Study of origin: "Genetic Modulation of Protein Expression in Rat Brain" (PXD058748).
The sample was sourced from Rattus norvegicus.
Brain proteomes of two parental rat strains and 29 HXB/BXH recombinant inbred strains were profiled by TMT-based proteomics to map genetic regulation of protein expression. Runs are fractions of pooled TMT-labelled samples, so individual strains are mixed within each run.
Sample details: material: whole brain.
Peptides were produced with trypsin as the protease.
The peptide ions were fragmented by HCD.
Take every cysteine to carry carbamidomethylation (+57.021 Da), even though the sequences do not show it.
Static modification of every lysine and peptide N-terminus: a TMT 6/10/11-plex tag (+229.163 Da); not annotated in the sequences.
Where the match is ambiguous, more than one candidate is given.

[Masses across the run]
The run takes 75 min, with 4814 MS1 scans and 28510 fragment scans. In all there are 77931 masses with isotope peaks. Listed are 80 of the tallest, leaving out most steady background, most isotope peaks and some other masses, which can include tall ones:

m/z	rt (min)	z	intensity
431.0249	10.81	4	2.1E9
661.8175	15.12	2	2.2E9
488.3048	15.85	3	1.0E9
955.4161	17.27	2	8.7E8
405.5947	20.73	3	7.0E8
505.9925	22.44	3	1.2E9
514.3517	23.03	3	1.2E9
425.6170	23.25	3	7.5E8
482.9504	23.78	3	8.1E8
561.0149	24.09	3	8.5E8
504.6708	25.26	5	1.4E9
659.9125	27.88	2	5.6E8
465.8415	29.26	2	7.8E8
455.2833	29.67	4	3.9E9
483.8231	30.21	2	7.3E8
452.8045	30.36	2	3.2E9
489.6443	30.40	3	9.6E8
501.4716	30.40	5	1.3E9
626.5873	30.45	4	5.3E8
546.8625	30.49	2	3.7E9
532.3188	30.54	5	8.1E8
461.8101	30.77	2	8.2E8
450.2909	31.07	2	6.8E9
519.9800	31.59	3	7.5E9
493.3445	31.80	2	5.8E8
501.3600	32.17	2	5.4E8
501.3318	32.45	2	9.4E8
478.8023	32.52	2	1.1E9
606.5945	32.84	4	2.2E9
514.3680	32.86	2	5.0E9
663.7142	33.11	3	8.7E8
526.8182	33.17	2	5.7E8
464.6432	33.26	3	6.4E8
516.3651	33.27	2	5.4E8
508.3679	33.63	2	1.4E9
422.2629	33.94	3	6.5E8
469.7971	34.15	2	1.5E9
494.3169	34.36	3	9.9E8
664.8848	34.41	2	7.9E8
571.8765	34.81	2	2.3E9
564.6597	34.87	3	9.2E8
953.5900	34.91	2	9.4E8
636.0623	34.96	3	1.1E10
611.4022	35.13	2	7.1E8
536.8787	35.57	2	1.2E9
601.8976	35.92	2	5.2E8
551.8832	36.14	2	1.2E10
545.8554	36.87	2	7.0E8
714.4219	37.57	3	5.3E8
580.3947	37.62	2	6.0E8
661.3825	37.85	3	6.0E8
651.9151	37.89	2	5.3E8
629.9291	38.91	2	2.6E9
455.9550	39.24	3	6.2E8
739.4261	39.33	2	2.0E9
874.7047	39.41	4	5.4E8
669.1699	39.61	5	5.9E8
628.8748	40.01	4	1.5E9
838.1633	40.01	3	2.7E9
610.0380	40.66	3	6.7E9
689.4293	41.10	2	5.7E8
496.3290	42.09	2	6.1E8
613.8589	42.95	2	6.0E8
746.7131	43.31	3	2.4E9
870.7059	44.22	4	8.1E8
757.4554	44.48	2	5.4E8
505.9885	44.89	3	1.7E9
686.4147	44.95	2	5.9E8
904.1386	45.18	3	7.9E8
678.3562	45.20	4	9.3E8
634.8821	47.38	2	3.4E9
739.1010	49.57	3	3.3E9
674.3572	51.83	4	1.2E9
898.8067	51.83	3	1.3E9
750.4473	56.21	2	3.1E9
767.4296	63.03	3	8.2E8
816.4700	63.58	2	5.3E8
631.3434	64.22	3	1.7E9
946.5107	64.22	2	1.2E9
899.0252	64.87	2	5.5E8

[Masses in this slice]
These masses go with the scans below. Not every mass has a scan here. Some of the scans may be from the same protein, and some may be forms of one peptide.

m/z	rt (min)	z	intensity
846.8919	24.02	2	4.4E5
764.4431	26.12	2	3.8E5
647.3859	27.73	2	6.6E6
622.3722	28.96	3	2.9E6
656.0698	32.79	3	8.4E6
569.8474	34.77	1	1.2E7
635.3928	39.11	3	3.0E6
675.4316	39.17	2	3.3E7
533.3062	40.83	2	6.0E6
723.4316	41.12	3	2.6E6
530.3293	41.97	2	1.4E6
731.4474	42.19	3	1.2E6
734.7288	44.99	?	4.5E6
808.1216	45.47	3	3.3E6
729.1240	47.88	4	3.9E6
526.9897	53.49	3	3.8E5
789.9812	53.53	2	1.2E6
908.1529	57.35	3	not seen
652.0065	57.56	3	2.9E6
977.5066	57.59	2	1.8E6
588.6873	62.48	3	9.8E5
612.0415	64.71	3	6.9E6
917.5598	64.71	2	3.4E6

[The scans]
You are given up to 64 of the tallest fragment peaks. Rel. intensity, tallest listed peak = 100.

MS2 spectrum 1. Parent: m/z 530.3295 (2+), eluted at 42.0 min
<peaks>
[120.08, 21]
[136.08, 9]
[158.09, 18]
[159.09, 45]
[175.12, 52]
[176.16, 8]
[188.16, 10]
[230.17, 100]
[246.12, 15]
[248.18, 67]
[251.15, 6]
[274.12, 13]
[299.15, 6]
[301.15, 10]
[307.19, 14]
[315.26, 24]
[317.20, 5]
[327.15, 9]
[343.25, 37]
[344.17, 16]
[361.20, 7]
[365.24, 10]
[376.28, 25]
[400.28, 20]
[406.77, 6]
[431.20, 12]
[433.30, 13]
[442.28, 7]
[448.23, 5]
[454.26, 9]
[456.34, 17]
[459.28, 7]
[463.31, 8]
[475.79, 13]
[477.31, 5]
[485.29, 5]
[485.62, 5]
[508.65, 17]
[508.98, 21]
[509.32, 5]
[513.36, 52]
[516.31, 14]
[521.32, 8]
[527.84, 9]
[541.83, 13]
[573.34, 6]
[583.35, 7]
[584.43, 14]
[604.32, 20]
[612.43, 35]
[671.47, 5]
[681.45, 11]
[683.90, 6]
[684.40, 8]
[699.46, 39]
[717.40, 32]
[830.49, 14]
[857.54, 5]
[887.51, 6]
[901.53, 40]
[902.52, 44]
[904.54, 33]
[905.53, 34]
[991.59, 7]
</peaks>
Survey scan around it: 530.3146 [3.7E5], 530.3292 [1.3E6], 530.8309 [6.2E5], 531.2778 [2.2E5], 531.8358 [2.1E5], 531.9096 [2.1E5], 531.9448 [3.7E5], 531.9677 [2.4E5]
Suggested sequence: LLGVSWR
Confidence in the match: almost certain
Source protein: Testis expressed gene 10 (Predicted) (Tex10, A6KJF4)
Fragment assignments: y1+ = 175.12, y2+ = 361.20, y3+ = 448.23, y5+ = 604.32, y6+ = 717.40, b1+ = 343.25, b2+ = 456.34, b3+ = 513.36, b4+ = 612.43, b5+ = 699.46, y1-NH3+ = 158.09, y2-NH3+ = 344.17, y3-NH3+ = 431.20, b5-H2O+ = 681.45, a1+ = 315.26, a4+ = 584.43, a5+ = 671.47, prec-H2O++ = 521.32, W immonium = 159.09, cleaved tag = 230.17

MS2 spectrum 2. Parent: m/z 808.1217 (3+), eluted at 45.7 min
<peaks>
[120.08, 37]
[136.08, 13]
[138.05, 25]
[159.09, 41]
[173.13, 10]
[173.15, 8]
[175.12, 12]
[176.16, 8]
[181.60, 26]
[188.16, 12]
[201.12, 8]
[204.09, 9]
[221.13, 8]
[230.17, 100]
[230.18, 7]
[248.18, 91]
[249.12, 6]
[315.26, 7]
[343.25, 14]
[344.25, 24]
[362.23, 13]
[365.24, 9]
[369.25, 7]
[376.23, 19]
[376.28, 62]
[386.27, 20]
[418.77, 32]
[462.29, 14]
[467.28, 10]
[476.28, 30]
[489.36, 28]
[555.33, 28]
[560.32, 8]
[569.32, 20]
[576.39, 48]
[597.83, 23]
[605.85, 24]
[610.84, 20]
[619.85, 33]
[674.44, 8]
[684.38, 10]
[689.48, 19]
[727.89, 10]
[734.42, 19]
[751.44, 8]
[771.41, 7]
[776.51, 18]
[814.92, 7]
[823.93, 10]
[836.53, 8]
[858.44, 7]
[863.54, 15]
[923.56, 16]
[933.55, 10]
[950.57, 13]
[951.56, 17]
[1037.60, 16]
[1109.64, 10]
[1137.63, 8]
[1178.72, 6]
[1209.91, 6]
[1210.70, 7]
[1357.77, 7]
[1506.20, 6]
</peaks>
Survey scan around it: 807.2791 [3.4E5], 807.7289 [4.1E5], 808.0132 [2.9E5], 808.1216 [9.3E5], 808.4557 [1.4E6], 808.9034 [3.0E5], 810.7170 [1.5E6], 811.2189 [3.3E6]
Suggested sequence: RPPGNISWTFSSSSLSLK
Confidence in the match: almost certain
Source protein: Contactin-2 (Cntn2, P22063)
Fragment assignments: y1+ = 376.28, y2+ = 489.36, y3+ = 576.39, y4+ = 689.48, y5+ = 776.51, y6+ = 863.54, y7+ = 950.57, y8+ = 1037.60, b1+ = 386.27, b5+ = 751.44, b5++ = 376.23, b7+ = 951.56, b7++ = 476.28, b8+ = 1137.63, b8++ = 569.32, b9++ = 619.85, b13++ = 823.93, b5-NH3+ = 734.42, b7-H2O+ = 933.55, b7-H2O++ = 467.28, b8-H2O++ = 560.32, b9-H2O++ = 610.84, b10-H2O++ = 684.38, b11-H2O++ = 727.89, b12-H2O++ = 771.41, b13-H2O++ = 814.92, b14-H2O++ = 858.44, a7+ = 923.56, internal-IS-CO = 173.13, internal-IS = 201.12, internal-TF-CO = 221.13, internal-TF = 249.12, F immonium = 120.08, W immonium = 159.09, cleaved tag = 230.17

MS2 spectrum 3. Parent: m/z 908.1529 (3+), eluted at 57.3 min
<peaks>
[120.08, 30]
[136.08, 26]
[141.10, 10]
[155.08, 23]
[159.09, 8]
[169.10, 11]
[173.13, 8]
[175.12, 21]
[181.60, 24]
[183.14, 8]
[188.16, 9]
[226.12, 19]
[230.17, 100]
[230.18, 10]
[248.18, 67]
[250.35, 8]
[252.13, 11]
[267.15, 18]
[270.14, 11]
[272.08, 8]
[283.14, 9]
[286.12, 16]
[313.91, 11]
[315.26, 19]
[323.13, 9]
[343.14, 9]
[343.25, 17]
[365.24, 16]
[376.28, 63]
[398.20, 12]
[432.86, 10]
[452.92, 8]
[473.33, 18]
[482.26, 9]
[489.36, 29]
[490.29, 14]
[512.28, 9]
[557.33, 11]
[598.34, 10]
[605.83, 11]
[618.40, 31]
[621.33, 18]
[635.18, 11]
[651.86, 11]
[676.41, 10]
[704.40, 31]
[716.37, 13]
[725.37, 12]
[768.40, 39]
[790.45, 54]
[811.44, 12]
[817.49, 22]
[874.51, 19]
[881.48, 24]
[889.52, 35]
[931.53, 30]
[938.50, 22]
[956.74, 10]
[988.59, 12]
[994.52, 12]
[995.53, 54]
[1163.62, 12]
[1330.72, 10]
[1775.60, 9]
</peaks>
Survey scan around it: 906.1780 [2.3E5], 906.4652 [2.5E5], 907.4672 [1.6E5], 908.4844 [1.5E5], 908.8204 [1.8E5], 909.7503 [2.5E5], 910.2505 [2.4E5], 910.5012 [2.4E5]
Suggested sequence: IM(+15.99)MFIGGPATQGPGMVVGDELK
Confidence in the match: almost certain
Source protein: Protein transport protein SEC23 (Sec23a, F7F6X6)
Fragment assignments: y1+ = 376.28, y2+ = 489.36, y3+ = 618.40, y5+ = 790.45, y6+ = 889.52, y7+ = 988.59, y11+ = 1330.72, b1+ = 343.25, b2+ = 490.29, b3+ = 621.33, b4+ = 768.40, b5+ = 881.48, b6+ = 938.50, b7+ = 995.53, b9+ = 1163.62, b3-CH4SO+ = 557.33, b4-CH4SO+ = 704.40, b5-CH4SO+ = 817.49, b6-CH4SO+ = 874.51, b7-CH4SO+ = 931.53, a1+ = 315.26, internal-GPA = 226.12, internal-PAT-H2O = 252.13, internal-PAT = 270.14, internal-QGP = 283.14, internal-PGM = 286.12, internal-GPGM = 343.14, internal-PATQ = 398.20, F immonium = 120.08, cleaved tag = 230.17

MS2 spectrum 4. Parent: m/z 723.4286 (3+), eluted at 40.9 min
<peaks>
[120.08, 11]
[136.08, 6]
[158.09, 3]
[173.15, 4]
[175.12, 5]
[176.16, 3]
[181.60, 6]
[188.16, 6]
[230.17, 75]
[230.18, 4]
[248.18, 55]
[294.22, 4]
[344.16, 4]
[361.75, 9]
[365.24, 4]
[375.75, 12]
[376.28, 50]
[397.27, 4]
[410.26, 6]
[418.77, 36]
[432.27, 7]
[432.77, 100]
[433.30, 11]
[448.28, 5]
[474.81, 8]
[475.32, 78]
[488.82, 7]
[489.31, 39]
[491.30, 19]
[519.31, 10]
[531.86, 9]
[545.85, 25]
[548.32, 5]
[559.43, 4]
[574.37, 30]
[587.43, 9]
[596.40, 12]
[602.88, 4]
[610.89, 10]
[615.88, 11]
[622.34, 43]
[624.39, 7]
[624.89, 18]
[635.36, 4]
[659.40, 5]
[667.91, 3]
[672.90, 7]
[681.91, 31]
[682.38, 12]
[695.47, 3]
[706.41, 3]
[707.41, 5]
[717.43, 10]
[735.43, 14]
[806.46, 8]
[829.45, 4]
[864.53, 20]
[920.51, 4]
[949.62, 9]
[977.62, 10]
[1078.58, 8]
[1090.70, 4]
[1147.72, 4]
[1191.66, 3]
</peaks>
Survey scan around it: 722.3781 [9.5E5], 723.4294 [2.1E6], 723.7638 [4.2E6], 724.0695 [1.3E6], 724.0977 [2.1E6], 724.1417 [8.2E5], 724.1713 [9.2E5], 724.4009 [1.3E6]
Suggested sequence: KYNILGTNAIMDK
Confidence in the match: almost certain
Source protein: Heterogeneous nuclear ribonucleoprotein U-like 1 (Hnrnpul1, D4A962)
Fragment assignments: y1+ = 376.28, y2+ = 491.30, y3+ = 622.34, y4+ = 735.43, y5+ = 806.46, y6+ = 920.51, y8+ = 1078.58, y9+ = 1191.66, b1+ = 587.43, b1++ = 294.22, b2++ = 375.75, b3+ = 864.53, b3++ = 432.77, b4+ = 977.62, b4++ = 489.31, b5+ = 1090.70, b5++ = 545.85, b6+ = 1147.72, b6++ = 574.37, b7++ = 624.89, b8++ = 681.91, b9++ = 717.43, b7-H2O++ = 615.88, b8-H2O++ = 672.90, a1+ = 559.43, a4+ = 949.62, internal-GTNA = 344.16, Y immonium = 136.08, cleaved tag = 230.17

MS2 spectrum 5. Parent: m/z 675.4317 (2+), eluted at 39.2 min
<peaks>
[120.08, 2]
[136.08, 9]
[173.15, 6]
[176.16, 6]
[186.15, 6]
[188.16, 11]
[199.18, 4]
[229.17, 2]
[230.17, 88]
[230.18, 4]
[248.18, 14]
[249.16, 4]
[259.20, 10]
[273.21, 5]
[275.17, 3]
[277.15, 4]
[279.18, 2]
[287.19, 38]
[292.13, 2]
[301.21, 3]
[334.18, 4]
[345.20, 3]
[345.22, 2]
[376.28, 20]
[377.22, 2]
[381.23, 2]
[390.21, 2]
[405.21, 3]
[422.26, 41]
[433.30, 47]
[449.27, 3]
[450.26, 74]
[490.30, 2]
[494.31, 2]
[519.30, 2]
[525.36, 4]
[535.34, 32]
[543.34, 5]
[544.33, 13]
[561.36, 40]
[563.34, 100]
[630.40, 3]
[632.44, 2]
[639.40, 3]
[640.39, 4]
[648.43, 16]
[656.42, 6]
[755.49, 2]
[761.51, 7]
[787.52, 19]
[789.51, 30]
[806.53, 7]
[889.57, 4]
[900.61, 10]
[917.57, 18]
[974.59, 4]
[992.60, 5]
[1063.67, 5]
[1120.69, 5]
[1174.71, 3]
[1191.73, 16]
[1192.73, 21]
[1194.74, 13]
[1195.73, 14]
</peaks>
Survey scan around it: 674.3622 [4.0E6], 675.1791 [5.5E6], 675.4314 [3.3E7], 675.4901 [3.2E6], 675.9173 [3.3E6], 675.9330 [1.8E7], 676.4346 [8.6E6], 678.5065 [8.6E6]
Suggested sequence: GYLLLQGK
Confidence in the match: almost certain
Source protein: 25/26-hydroxycholesterol 7alpha-hydroxylase (Cyp7b1, A6IHA6)
Fragment assignments: y1+ = 376.28, y2+ = 433.30, y3+ = 561.36, y5+ = 787.52, y6+ = 900.61, y7+ = 1063.67, b1+ = 287.19, b2+ = 450.26, b3+ = 563.34, b5+ = 789.51, b6+ = 917.57, b7+ = 974.59, y3-NH3+ = 544.33, a1+ = 259.20, a2+ = 422.26, a3+ = 535.34, a5+ = 761.51, a6+ = 889.57, internal-YL-CO = 249.16, internal-YL = 277.15, Y immonium = 136.08, cleaved tag = 230.17

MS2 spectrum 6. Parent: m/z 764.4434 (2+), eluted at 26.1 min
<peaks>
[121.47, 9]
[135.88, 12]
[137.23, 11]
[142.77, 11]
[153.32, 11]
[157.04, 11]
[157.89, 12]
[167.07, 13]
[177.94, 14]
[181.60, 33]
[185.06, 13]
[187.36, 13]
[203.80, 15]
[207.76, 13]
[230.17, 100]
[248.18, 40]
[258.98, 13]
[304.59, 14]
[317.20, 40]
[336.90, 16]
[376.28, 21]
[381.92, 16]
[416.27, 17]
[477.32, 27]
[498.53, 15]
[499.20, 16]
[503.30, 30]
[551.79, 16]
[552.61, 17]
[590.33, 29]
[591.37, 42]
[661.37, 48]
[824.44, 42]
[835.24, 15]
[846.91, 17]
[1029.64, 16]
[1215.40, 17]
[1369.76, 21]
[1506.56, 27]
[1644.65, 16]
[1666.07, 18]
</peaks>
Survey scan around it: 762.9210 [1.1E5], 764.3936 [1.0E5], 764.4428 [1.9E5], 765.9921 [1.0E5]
Suggested sequence: SVSSAYINTK
Confidence in the match: almost certain
Source protein: Histidine-rich glycoprotein (Hrg, Q99PS8)
Fragment assignments: y1+ = 376.28, y2+ = 477.32, y3+ = 591.37, b1+ = 317.20, b2+ = 416.27, b3+ = 503.30, b4+ = 590.33, b5+ = 661.37, b6+ = 824.44, cleaved tag = 230.17

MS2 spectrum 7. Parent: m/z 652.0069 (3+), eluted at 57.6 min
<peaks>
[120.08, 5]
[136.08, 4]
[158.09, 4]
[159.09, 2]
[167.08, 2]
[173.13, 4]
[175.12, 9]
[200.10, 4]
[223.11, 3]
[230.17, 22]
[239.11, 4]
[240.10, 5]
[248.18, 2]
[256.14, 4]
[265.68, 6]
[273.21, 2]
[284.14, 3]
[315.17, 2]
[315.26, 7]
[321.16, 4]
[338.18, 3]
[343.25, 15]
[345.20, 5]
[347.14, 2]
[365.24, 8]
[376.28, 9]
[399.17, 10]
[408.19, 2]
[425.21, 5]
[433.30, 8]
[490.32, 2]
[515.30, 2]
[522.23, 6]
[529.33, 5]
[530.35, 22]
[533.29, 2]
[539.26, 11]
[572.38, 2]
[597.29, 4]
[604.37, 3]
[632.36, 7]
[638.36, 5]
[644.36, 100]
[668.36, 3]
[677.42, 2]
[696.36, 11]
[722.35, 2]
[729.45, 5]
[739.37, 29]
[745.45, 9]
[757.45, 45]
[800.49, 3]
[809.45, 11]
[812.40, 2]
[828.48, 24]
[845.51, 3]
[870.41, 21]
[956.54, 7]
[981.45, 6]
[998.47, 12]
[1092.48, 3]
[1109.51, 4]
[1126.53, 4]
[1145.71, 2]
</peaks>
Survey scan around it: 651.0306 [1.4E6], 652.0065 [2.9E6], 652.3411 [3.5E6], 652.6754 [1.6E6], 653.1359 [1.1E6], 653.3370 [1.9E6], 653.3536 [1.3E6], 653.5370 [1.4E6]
Suggested sequence: IWDLAQQMSLNSYR
Confidence in the match: almost certain
Source protein: Methylosome protein WDR77 (Wdr77, Q4QR85)
Fragment assignments: y1+ = 175.12, y2+ = 338.18, y3+ = 425.21, y4+ = 539.26, y6+ = 739.37, y7+ = 870.41, y8+ = 998.47, y9+ = 1126.53, b1+ = 343.25, b2+ = 529.33, b3+ = 644.36, b4+ = 757.45, b5+ = 828.48, b6+ = 956.54, y1-NH3+ = 158.09, y2-NH3+ = 321.16, y3-NH3+ = 408.19, y4-NH3+ = 522.23, y6-NH3+ = 722.35, y8-NH3+ = 981.45, y9-NH3+ = 1109.51, a1+ = 315.26, a4+ = 729.45, a5+ = 800.49, internal-AQ = 200.10, internal-SLN = 315.17, internal-QMS = 347.14, Y immonium = 136.08, W immonium = 159.09, cleaved tag = 230.17

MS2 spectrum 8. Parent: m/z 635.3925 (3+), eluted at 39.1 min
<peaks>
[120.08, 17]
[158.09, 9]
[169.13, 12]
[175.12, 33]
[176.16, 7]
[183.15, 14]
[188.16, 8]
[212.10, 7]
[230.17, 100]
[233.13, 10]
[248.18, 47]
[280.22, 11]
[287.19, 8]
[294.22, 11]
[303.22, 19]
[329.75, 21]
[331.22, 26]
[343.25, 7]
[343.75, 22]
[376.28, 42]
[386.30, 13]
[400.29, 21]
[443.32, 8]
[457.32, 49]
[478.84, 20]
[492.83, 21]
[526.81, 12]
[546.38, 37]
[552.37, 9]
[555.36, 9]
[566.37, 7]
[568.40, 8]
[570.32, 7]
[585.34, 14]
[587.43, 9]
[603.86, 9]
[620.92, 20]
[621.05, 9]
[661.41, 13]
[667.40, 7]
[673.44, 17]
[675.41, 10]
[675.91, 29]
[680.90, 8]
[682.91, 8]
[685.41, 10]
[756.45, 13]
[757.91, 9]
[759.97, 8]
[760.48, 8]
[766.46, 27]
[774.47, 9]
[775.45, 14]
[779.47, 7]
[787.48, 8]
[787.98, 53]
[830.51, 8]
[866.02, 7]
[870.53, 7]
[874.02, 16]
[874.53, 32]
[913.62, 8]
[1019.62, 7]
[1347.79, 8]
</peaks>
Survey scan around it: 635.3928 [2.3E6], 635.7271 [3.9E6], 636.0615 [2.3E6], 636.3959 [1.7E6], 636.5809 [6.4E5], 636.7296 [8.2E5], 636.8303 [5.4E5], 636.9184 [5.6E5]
Suggested sequence: TPLGSALLRPNPVLAR
Confidence in the match: highly likely
Source protein: NF-kappa-B inhibitor beta (Nfkbib, Q9JIA3)
Fragment assignments: y1+ = 175.12, y5+ = 555.36, y7+ = 766.46, y15++ = 787.48, b1+ = 331.22, b5+ = 685.41, b6+ = 756.45, b11++ = 675.41, y1-NH3+ = 158.09, b5-H2O+ = 667.40, a1+ = 303.22, cleaved tag = 230.17
Looks chimeric with: KVINAFNDGLK (3+), giving y1+ = 376.28, y3+ = 546.38, y4+ = 661.41, y5+ = 775.45, b4+ = 913.62

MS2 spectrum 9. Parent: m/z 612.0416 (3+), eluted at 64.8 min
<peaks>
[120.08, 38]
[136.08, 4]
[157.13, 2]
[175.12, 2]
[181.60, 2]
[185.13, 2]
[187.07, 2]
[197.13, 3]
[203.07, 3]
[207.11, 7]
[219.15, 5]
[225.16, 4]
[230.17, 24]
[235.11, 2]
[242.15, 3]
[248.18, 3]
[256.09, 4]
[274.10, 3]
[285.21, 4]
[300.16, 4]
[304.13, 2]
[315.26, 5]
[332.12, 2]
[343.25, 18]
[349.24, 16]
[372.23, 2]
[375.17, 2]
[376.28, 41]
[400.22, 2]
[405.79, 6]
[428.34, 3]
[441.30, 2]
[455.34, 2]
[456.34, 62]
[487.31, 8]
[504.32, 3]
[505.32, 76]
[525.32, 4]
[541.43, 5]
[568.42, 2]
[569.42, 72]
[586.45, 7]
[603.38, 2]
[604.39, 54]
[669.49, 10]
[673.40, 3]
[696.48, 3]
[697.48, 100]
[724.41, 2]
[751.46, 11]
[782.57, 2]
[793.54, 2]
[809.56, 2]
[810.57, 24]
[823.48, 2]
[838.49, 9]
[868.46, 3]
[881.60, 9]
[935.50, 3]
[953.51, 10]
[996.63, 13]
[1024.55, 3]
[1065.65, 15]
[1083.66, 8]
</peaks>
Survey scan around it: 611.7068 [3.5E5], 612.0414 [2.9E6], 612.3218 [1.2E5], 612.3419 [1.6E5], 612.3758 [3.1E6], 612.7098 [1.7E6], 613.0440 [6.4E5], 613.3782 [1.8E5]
Suggested sequence: LLIQLADSFVEK
Confidence in the match: almost certain
Source protein: Kalirin (Kalrn, P97924)
Fragment assignments: y1+ = 376.28, y2+ = 505.32, y3+ = 604.39, y4+ = 751.46, y5+ = 838.49, y6+ = 953.51, y7+ = 1024.55, b1+ = 343.25, b2+ = 456.34, b3+ = 569.42, b4+ = 697.48, b5+ = 810.57, b6+ = 881.60, b7+ = 996.63, b8+ = 1083.66, y2-H2O+ = 487.31, y6-H2O+ = 935.50, b5-NH3+ = 793.54, b8-H2O+ = 1065.65, a1+ = 315.26, a2+ = 428.34, a3+ = 541.43, a4+ = 669.49, a5+ = 782.57, internal-LA-CO = 157.13, internal-LA = 185.13, internal-AD = 187.07, internal-DS = 203.07, internal-SF-CO = 207.11, internal-SF = 235.11, internal-IQ = 242.15, internal-ADS-H2O = 256.09, internal-ADS = 274.10, internal-LAD = 300.16, F immonium = 120.08, cleaved tag = 230.17

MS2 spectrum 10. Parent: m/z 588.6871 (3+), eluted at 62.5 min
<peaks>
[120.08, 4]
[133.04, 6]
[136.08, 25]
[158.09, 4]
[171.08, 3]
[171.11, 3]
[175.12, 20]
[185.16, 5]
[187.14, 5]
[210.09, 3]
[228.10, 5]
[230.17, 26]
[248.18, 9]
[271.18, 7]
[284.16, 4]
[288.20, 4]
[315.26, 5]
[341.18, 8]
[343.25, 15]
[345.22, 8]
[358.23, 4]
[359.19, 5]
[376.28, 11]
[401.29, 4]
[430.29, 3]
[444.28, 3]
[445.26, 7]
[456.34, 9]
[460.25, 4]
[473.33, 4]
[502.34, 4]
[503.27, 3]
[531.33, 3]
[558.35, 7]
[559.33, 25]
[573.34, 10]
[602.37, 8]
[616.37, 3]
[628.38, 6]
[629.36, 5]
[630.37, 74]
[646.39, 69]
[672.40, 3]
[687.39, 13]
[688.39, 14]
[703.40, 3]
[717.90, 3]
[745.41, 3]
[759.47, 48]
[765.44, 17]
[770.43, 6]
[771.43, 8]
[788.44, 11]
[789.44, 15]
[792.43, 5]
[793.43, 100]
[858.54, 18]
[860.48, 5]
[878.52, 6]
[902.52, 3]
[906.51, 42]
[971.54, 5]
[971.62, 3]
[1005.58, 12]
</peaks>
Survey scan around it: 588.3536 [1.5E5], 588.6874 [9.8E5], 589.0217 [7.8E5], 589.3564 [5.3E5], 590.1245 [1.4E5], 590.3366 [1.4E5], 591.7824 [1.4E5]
Suggested sequence: ISEAYLVLGSTILR
Confidence in the match: almost certain
Source protein: DnaJ homolog subfamily C member 30, mitochondrial (Dnajc30, A6J0F1)
Fragment assignments: y1+ = 175.12, y2+ = 288.20, y3+ = 401.29, y4+ = 502.34, y6+ = 646.39, y7+ = 759.47, y8+ = 858.54, y9+ = 971.62, b1+ = 343.25, b2+ = 430.29, b3+ = 559.33, b4+ = 630.37, b5+ = 793.43, b6+ = 906.51, b7+ = 1005.58, y1-NH3+ = 158.09, y2-NH3+ = 271.18, y6-H2O+ = 628.38, y6-NH3+ = 629.36, a1+ = 315.26, a3+ = 531.33, a4+ = 602.37, a5+ = 765.44, a6+ = 878.52, internal-LG = 171.11, internal-LGST = 359.19, Y immonium = 136.08, cleaved tag = 230.17

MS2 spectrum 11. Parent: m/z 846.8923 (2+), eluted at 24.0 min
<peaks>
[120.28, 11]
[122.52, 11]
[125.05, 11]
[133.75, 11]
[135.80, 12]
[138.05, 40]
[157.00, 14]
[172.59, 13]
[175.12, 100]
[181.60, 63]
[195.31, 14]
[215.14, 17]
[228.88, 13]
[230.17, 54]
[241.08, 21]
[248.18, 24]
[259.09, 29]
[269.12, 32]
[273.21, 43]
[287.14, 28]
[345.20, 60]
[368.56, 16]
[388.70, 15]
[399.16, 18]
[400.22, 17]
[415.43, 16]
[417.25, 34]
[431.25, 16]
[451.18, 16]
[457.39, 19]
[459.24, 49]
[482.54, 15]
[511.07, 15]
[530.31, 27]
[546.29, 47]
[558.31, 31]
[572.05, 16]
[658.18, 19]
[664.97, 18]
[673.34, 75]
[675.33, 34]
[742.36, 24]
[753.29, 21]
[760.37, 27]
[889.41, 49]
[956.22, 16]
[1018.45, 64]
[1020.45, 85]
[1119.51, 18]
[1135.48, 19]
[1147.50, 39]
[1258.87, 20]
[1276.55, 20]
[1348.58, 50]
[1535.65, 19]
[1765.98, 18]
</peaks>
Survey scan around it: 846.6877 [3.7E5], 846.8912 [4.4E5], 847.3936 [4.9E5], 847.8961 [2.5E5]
Suggested sequence: DNVDSEEEEIER
Confidence in the match: almost certain
Source protein: [histone H3]-lysine(4) N-methyltransferase (Setd1b, A0A8I6ANV4)
Fragment assignments: y1+ = 175.12, y3+ = 417.25, y4+ = 546.29, y5+ = 675.33, y8+ = 1020.45, y9+ = 1135.48, y11+ = 1348.58, b1+ = 345.20, b2+ = 459.24, b3+ = 558.31, b4+ = 673.34, b5+ = 760.37, b6+ = 889.41, b7+ = 1018.45, b8+ = 1147.50, b9+ = 1276.55, y2-NH3+ = 287.14, y3-NH3+ = 400.22, b5-H2O+ = 742.36, a2+ = 431.25, a3+ = 530.31, a8+ = 1119.51, internal-EE-H2O = 241.08, internal-EE = 259.09, cleaved tag = 230.17

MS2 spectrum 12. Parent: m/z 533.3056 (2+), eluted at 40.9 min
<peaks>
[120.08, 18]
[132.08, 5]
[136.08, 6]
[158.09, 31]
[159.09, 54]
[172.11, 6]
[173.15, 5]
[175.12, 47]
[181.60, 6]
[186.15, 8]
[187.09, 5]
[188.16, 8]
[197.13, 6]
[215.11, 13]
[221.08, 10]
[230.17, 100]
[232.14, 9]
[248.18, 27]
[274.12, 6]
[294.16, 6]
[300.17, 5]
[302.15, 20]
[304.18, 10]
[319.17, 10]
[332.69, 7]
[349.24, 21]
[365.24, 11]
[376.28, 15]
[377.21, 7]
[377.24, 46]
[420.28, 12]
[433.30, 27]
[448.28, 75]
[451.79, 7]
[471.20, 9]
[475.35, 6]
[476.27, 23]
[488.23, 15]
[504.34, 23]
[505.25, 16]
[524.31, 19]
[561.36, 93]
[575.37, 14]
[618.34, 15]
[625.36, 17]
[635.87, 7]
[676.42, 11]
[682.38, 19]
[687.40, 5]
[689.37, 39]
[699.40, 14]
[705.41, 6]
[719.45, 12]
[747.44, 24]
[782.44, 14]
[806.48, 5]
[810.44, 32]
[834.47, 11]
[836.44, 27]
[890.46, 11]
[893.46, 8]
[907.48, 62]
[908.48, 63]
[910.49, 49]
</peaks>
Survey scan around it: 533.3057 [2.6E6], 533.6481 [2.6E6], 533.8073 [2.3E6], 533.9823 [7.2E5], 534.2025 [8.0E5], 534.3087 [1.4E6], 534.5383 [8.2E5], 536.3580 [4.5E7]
Suggested sequence: FALWSGR
Confidence in the match: almost certain
Source protein: Kalirin (Kalrn, P97924)
Fragment assignments: y1+ = 175.12, y2+ = 232.14, y3+ = 319.17, y4+ = 505.25, y5+ = 618.34, y6+ = 689.37, b1+ = 377.24, b2+ = 448.28, b3+ = 561.36, b4+ = 747.44, b5+ = 834.47, y1-NH3+ = 158.09, y2-NH3+ = 215.11, y3-NH3+ = 302.15, y4-NH3+ = 488.23, a1+ = 349.24, a2+ = 420.28, a4+ = 719.45, a5+ = 806.48, prec-H2O++ = 524.31, internal-WS = 274.12, internal-LW = 300.17, F immonium = 120.08, W immonium = 159.09, cleaved tag = 230.17

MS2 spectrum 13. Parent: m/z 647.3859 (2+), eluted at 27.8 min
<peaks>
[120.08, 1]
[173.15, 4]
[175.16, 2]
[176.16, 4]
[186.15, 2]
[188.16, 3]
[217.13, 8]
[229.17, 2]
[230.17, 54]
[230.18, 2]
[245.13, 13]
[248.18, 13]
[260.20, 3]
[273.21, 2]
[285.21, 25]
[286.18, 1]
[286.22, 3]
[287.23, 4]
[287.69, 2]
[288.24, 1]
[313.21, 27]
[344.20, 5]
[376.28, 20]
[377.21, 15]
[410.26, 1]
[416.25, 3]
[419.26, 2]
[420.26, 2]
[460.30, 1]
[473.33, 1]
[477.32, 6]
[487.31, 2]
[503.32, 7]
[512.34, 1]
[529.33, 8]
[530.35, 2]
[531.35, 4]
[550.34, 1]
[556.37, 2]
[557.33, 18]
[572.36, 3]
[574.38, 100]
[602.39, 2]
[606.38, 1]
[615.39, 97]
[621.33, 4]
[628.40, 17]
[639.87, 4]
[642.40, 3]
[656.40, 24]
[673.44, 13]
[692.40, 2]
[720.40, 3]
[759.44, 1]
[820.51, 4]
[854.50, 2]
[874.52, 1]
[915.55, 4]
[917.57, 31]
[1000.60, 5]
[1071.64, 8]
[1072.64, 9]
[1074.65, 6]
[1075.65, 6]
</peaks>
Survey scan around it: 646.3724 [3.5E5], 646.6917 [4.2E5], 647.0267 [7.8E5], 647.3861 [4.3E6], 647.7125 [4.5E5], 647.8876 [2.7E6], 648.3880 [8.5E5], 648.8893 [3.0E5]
Suggested sequence: M(+15.99)PFVPTK
Confidence in the match: almost certain
Source protein: Aminomethyltransferase (Amt, Q5XI85)
Fragment assignments: y1+ = 376.28, y2+ = 477.32, y3+ = 574.38, y4+ = 673.44, y5+ = 820.51, y6+ = 917.57, b1+ = 377.21, b3+ = 621.33, b4+ = 720.40, y2-NH3+ = 460.30, y3-H2O+ = 556.37, b2-CH4SO+ = 410.26, b3-CH4SO+ = 557.33, b4-CH4SO+ = 656.40, b6-CH4SO+ = 854.50, a4+ = 692.40, prec-CH4SO++ = 615.39, internal-PFV = 344.20, F immonium = 120.08, cleaved tag = 230.17

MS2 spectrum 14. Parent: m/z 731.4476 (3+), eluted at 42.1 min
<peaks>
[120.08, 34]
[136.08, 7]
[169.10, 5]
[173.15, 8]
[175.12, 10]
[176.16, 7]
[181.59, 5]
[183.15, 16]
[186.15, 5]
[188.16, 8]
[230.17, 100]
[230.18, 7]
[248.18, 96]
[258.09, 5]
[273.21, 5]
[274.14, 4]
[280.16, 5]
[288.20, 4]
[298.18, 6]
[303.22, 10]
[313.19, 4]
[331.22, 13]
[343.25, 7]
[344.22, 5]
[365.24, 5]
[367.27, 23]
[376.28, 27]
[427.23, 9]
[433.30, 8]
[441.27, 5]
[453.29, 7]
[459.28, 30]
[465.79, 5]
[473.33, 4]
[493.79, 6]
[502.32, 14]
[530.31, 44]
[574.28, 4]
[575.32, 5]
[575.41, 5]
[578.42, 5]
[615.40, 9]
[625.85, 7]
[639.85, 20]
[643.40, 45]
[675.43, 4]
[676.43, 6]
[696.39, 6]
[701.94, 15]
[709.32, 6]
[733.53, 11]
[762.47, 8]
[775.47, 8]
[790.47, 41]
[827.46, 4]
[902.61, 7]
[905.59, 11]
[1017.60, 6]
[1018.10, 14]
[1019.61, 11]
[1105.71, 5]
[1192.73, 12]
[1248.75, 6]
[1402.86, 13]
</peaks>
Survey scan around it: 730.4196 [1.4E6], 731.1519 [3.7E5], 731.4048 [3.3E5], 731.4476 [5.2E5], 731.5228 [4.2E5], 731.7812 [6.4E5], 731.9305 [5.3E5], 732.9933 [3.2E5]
Suggested sequence: TQAIFPISSLGDKK
Confidence in the match: almost certain
Source protein: Protein 4.2 (Epb42, A6HPL9)
Fragment assignments: y1+ = 376.28, y2+ = 733.53, y2++ = 367.27, y4+ = 905.59, y4++ = 453.29, y6+ = 1105.71, y7+ = 1192.73, y9+ = 1402.86, y9++ = 701.94, y10++ = 775.47, b1+ = 331.22, b2+ = 459.28, b3+ = 530.31, b4+ = 643.40, b5+ = 790.47, b2-H2O+ = 441.27, a1+ = 303.22, a3+ = 502.32, a4+ = 615.40, a5+ = 762.47, internal-PIS-H2O = 280.16, internal-PIS = 298.18, internal-QAI = 313.19, F immonium = 120.08, cleaved tag = 230.17

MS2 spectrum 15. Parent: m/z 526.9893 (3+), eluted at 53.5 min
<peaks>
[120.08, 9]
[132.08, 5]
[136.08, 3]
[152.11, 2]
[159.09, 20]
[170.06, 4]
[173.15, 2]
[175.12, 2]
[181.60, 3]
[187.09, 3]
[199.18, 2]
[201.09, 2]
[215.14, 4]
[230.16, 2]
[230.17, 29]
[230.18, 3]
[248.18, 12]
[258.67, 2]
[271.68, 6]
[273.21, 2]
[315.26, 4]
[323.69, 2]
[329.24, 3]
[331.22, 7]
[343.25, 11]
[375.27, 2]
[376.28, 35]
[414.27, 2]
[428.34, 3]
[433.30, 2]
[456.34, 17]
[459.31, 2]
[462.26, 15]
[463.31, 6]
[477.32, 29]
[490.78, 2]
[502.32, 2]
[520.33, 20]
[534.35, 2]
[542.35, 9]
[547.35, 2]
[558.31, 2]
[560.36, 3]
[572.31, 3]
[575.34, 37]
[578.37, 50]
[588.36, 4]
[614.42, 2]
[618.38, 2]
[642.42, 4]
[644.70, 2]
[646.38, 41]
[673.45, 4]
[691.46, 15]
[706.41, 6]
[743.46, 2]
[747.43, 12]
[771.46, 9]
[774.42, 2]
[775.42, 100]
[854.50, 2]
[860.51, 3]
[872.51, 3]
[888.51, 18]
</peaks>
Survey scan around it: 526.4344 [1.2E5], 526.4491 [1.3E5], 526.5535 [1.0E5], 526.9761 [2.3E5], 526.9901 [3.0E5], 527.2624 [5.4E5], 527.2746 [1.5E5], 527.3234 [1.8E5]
Suggested sequence: TMLAEILTTK
Confidence in the match: almost certain
Source protein: Sorting nexin 25 (Snx25, A0A8I5ZS17)
Fragment assignments: y1+ = 376.28, y2+ = 477.32, y3+ = 578.37, y4+ = 691.46, b1+ = 331.22, b2+ = 462.26, b3+ = 575.34, b4+ = 646.38, b5+ = 775.42, b6+ = 888.51, y2-H2O+ = 459.31, y2-H2O++ = 230.16, y3-H2O+ = 560.36, y4-H2O+ = 673.45, a3+ = 547.35, a4+ = 618.38, a5+ = 747.43, a6+ = 860.51, internal-AE = 201.09, internal-LT = 215.14, cleaved tag = 230.17

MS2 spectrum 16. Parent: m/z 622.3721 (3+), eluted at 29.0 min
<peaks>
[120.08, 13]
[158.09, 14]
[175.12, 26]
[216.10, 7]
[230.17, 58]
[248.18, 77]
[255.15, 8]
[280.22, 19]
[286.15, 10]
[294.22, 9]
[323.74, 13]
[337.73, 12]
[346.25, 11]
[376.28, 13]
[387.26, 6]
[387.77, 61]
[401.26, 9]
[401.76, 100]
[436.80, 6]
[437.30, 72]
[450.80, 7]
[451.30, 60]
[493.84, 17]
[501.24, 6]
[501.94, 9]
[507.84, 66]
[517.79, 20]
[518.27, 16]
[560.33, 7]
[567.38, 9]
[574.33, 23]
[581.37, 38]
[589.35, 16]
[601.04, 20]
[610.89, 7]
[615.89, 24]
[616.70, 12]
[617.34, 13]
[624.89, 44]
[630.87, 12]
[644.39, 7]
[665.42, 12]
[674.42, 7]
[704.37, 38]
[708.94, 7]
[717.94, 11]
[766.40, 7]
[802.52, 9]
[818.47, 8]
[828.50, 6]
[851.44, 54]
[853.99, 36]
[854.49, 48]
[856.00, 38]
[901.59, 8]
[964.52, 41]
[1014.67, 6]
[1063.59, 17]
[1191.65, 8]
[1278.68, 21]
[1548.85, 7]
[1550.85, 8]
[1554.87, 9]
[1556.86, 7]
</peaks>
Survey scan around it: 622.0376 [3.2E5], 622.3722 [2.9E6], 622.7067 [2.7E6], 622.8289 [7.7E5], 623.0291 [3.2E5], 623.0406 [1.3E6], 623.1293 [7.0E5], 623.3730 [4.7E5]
Suggested sequence: KSQVLFSVSQGAR
Confidence in the match: almost certain
Source protein: Chondroitin sulfate proteoglycan 4 (Cspg4, Q00657)
Fragment assignments: y1+ = 175.12, y5+ = 518.27, y6+ = 617.34, y7+ = 704.37, y8+ = 851.44, y9+ = 964.52, y10+ = 1063.59, y11+ = 1191.65, y12+ = 1278.68, b1++ = 294.22, b2++ = 337.73, b3+ = 802.52, b3++ = 401.76, b4+ = 901.59, b4++ = 451.30, b5+ = 1014.67, b5++ = 507.84, b6++ = 581.37, b7++ = 624.89, b8++ = 674.42, b9++ = 717.94, y1-NH3+ = 158.09, y3-NH3+ = 286.15, y5-NH3+ = 501.24, b7-H2O++ = 615.89, b8-H2O++ = 665.42, b9-H2O++ = 708.94, prec-NH3+++ = 616.70, internal-SQ = 216.10, F immonium = 120.08, cleaved tag = 230.17

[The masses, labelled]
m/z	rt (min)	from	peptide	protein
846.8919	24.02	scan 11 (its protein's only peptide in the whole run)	DNVDSEEEEIER	Setd1b (rests on one peptide)
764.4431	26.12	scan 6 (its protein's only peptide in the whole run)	SVSSAYINTK	Hrg (rests on one peptide)
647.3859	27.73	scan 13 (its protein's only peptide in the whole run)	M(+15.99)PFVPTK	Amt (rests on one peptide)
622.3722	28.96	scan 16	KSQVLFSVSQGAR	Cspg4
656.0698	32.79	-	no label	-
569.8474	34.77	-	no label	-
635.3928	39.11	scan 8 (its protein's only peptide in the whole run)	TPLGSALLRPNPVLAR	Nfkbib (rests on one peptide)
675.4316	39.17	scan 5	GYLLLQGK	Cyp7b1
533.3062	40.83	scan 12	FALWSGR	Kalrn
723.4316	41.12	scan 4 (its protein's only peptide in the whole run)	KYNILGTNAIMDK	Hnrnpul1 (rests on one peptide)
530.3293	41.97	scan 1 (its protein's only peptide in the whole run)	LLGVSWR	Tex10 (rests on one peptide)
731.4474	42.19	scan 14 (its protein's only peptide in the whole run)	TQAIFPISSLGDKK	Epb42 (rests on one peptide)
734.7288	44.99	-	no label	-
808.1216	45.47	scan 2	RPPGNISWTFSSSSLSLK	Cntn2
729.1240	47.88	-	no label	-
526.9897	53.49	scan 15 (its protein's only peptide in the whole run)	TMLAEILTTK	Snx25 (rests on one peptide)
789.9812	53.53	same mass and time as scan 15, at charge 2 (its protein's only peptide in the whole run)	TMLAEILTTK	Snx25 (rests on one peptide)
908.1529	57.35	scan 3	IM(+15.99)MFIGGPATQGPGMVVGDELK	Sec23a
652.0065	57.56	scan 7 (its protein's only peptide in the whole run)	IWDLAQQMSLNSYR	Wdr77 (rests on one peptide)
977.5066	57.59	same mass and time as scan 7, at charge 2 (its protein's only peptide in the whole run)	IWDLAQQMSLNSYR	Wdr77 (rests on one peptide)
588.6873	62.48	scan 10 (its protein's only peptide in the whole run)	ISEAYLVLGSTILR	Dnajc30 (rests on one peptide)
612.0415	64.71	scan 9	LLIQLADSFVEK	Kalrn
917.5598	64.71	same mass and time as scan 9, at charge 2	LLIQLADSFVEK	Kalrn

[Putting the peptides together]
- Scans 9 and 12: 2 peptides of Kalirin (Kalrn, P97924). These scans cover residues 1163-1174 and 1517-1523 of its 2959 residues.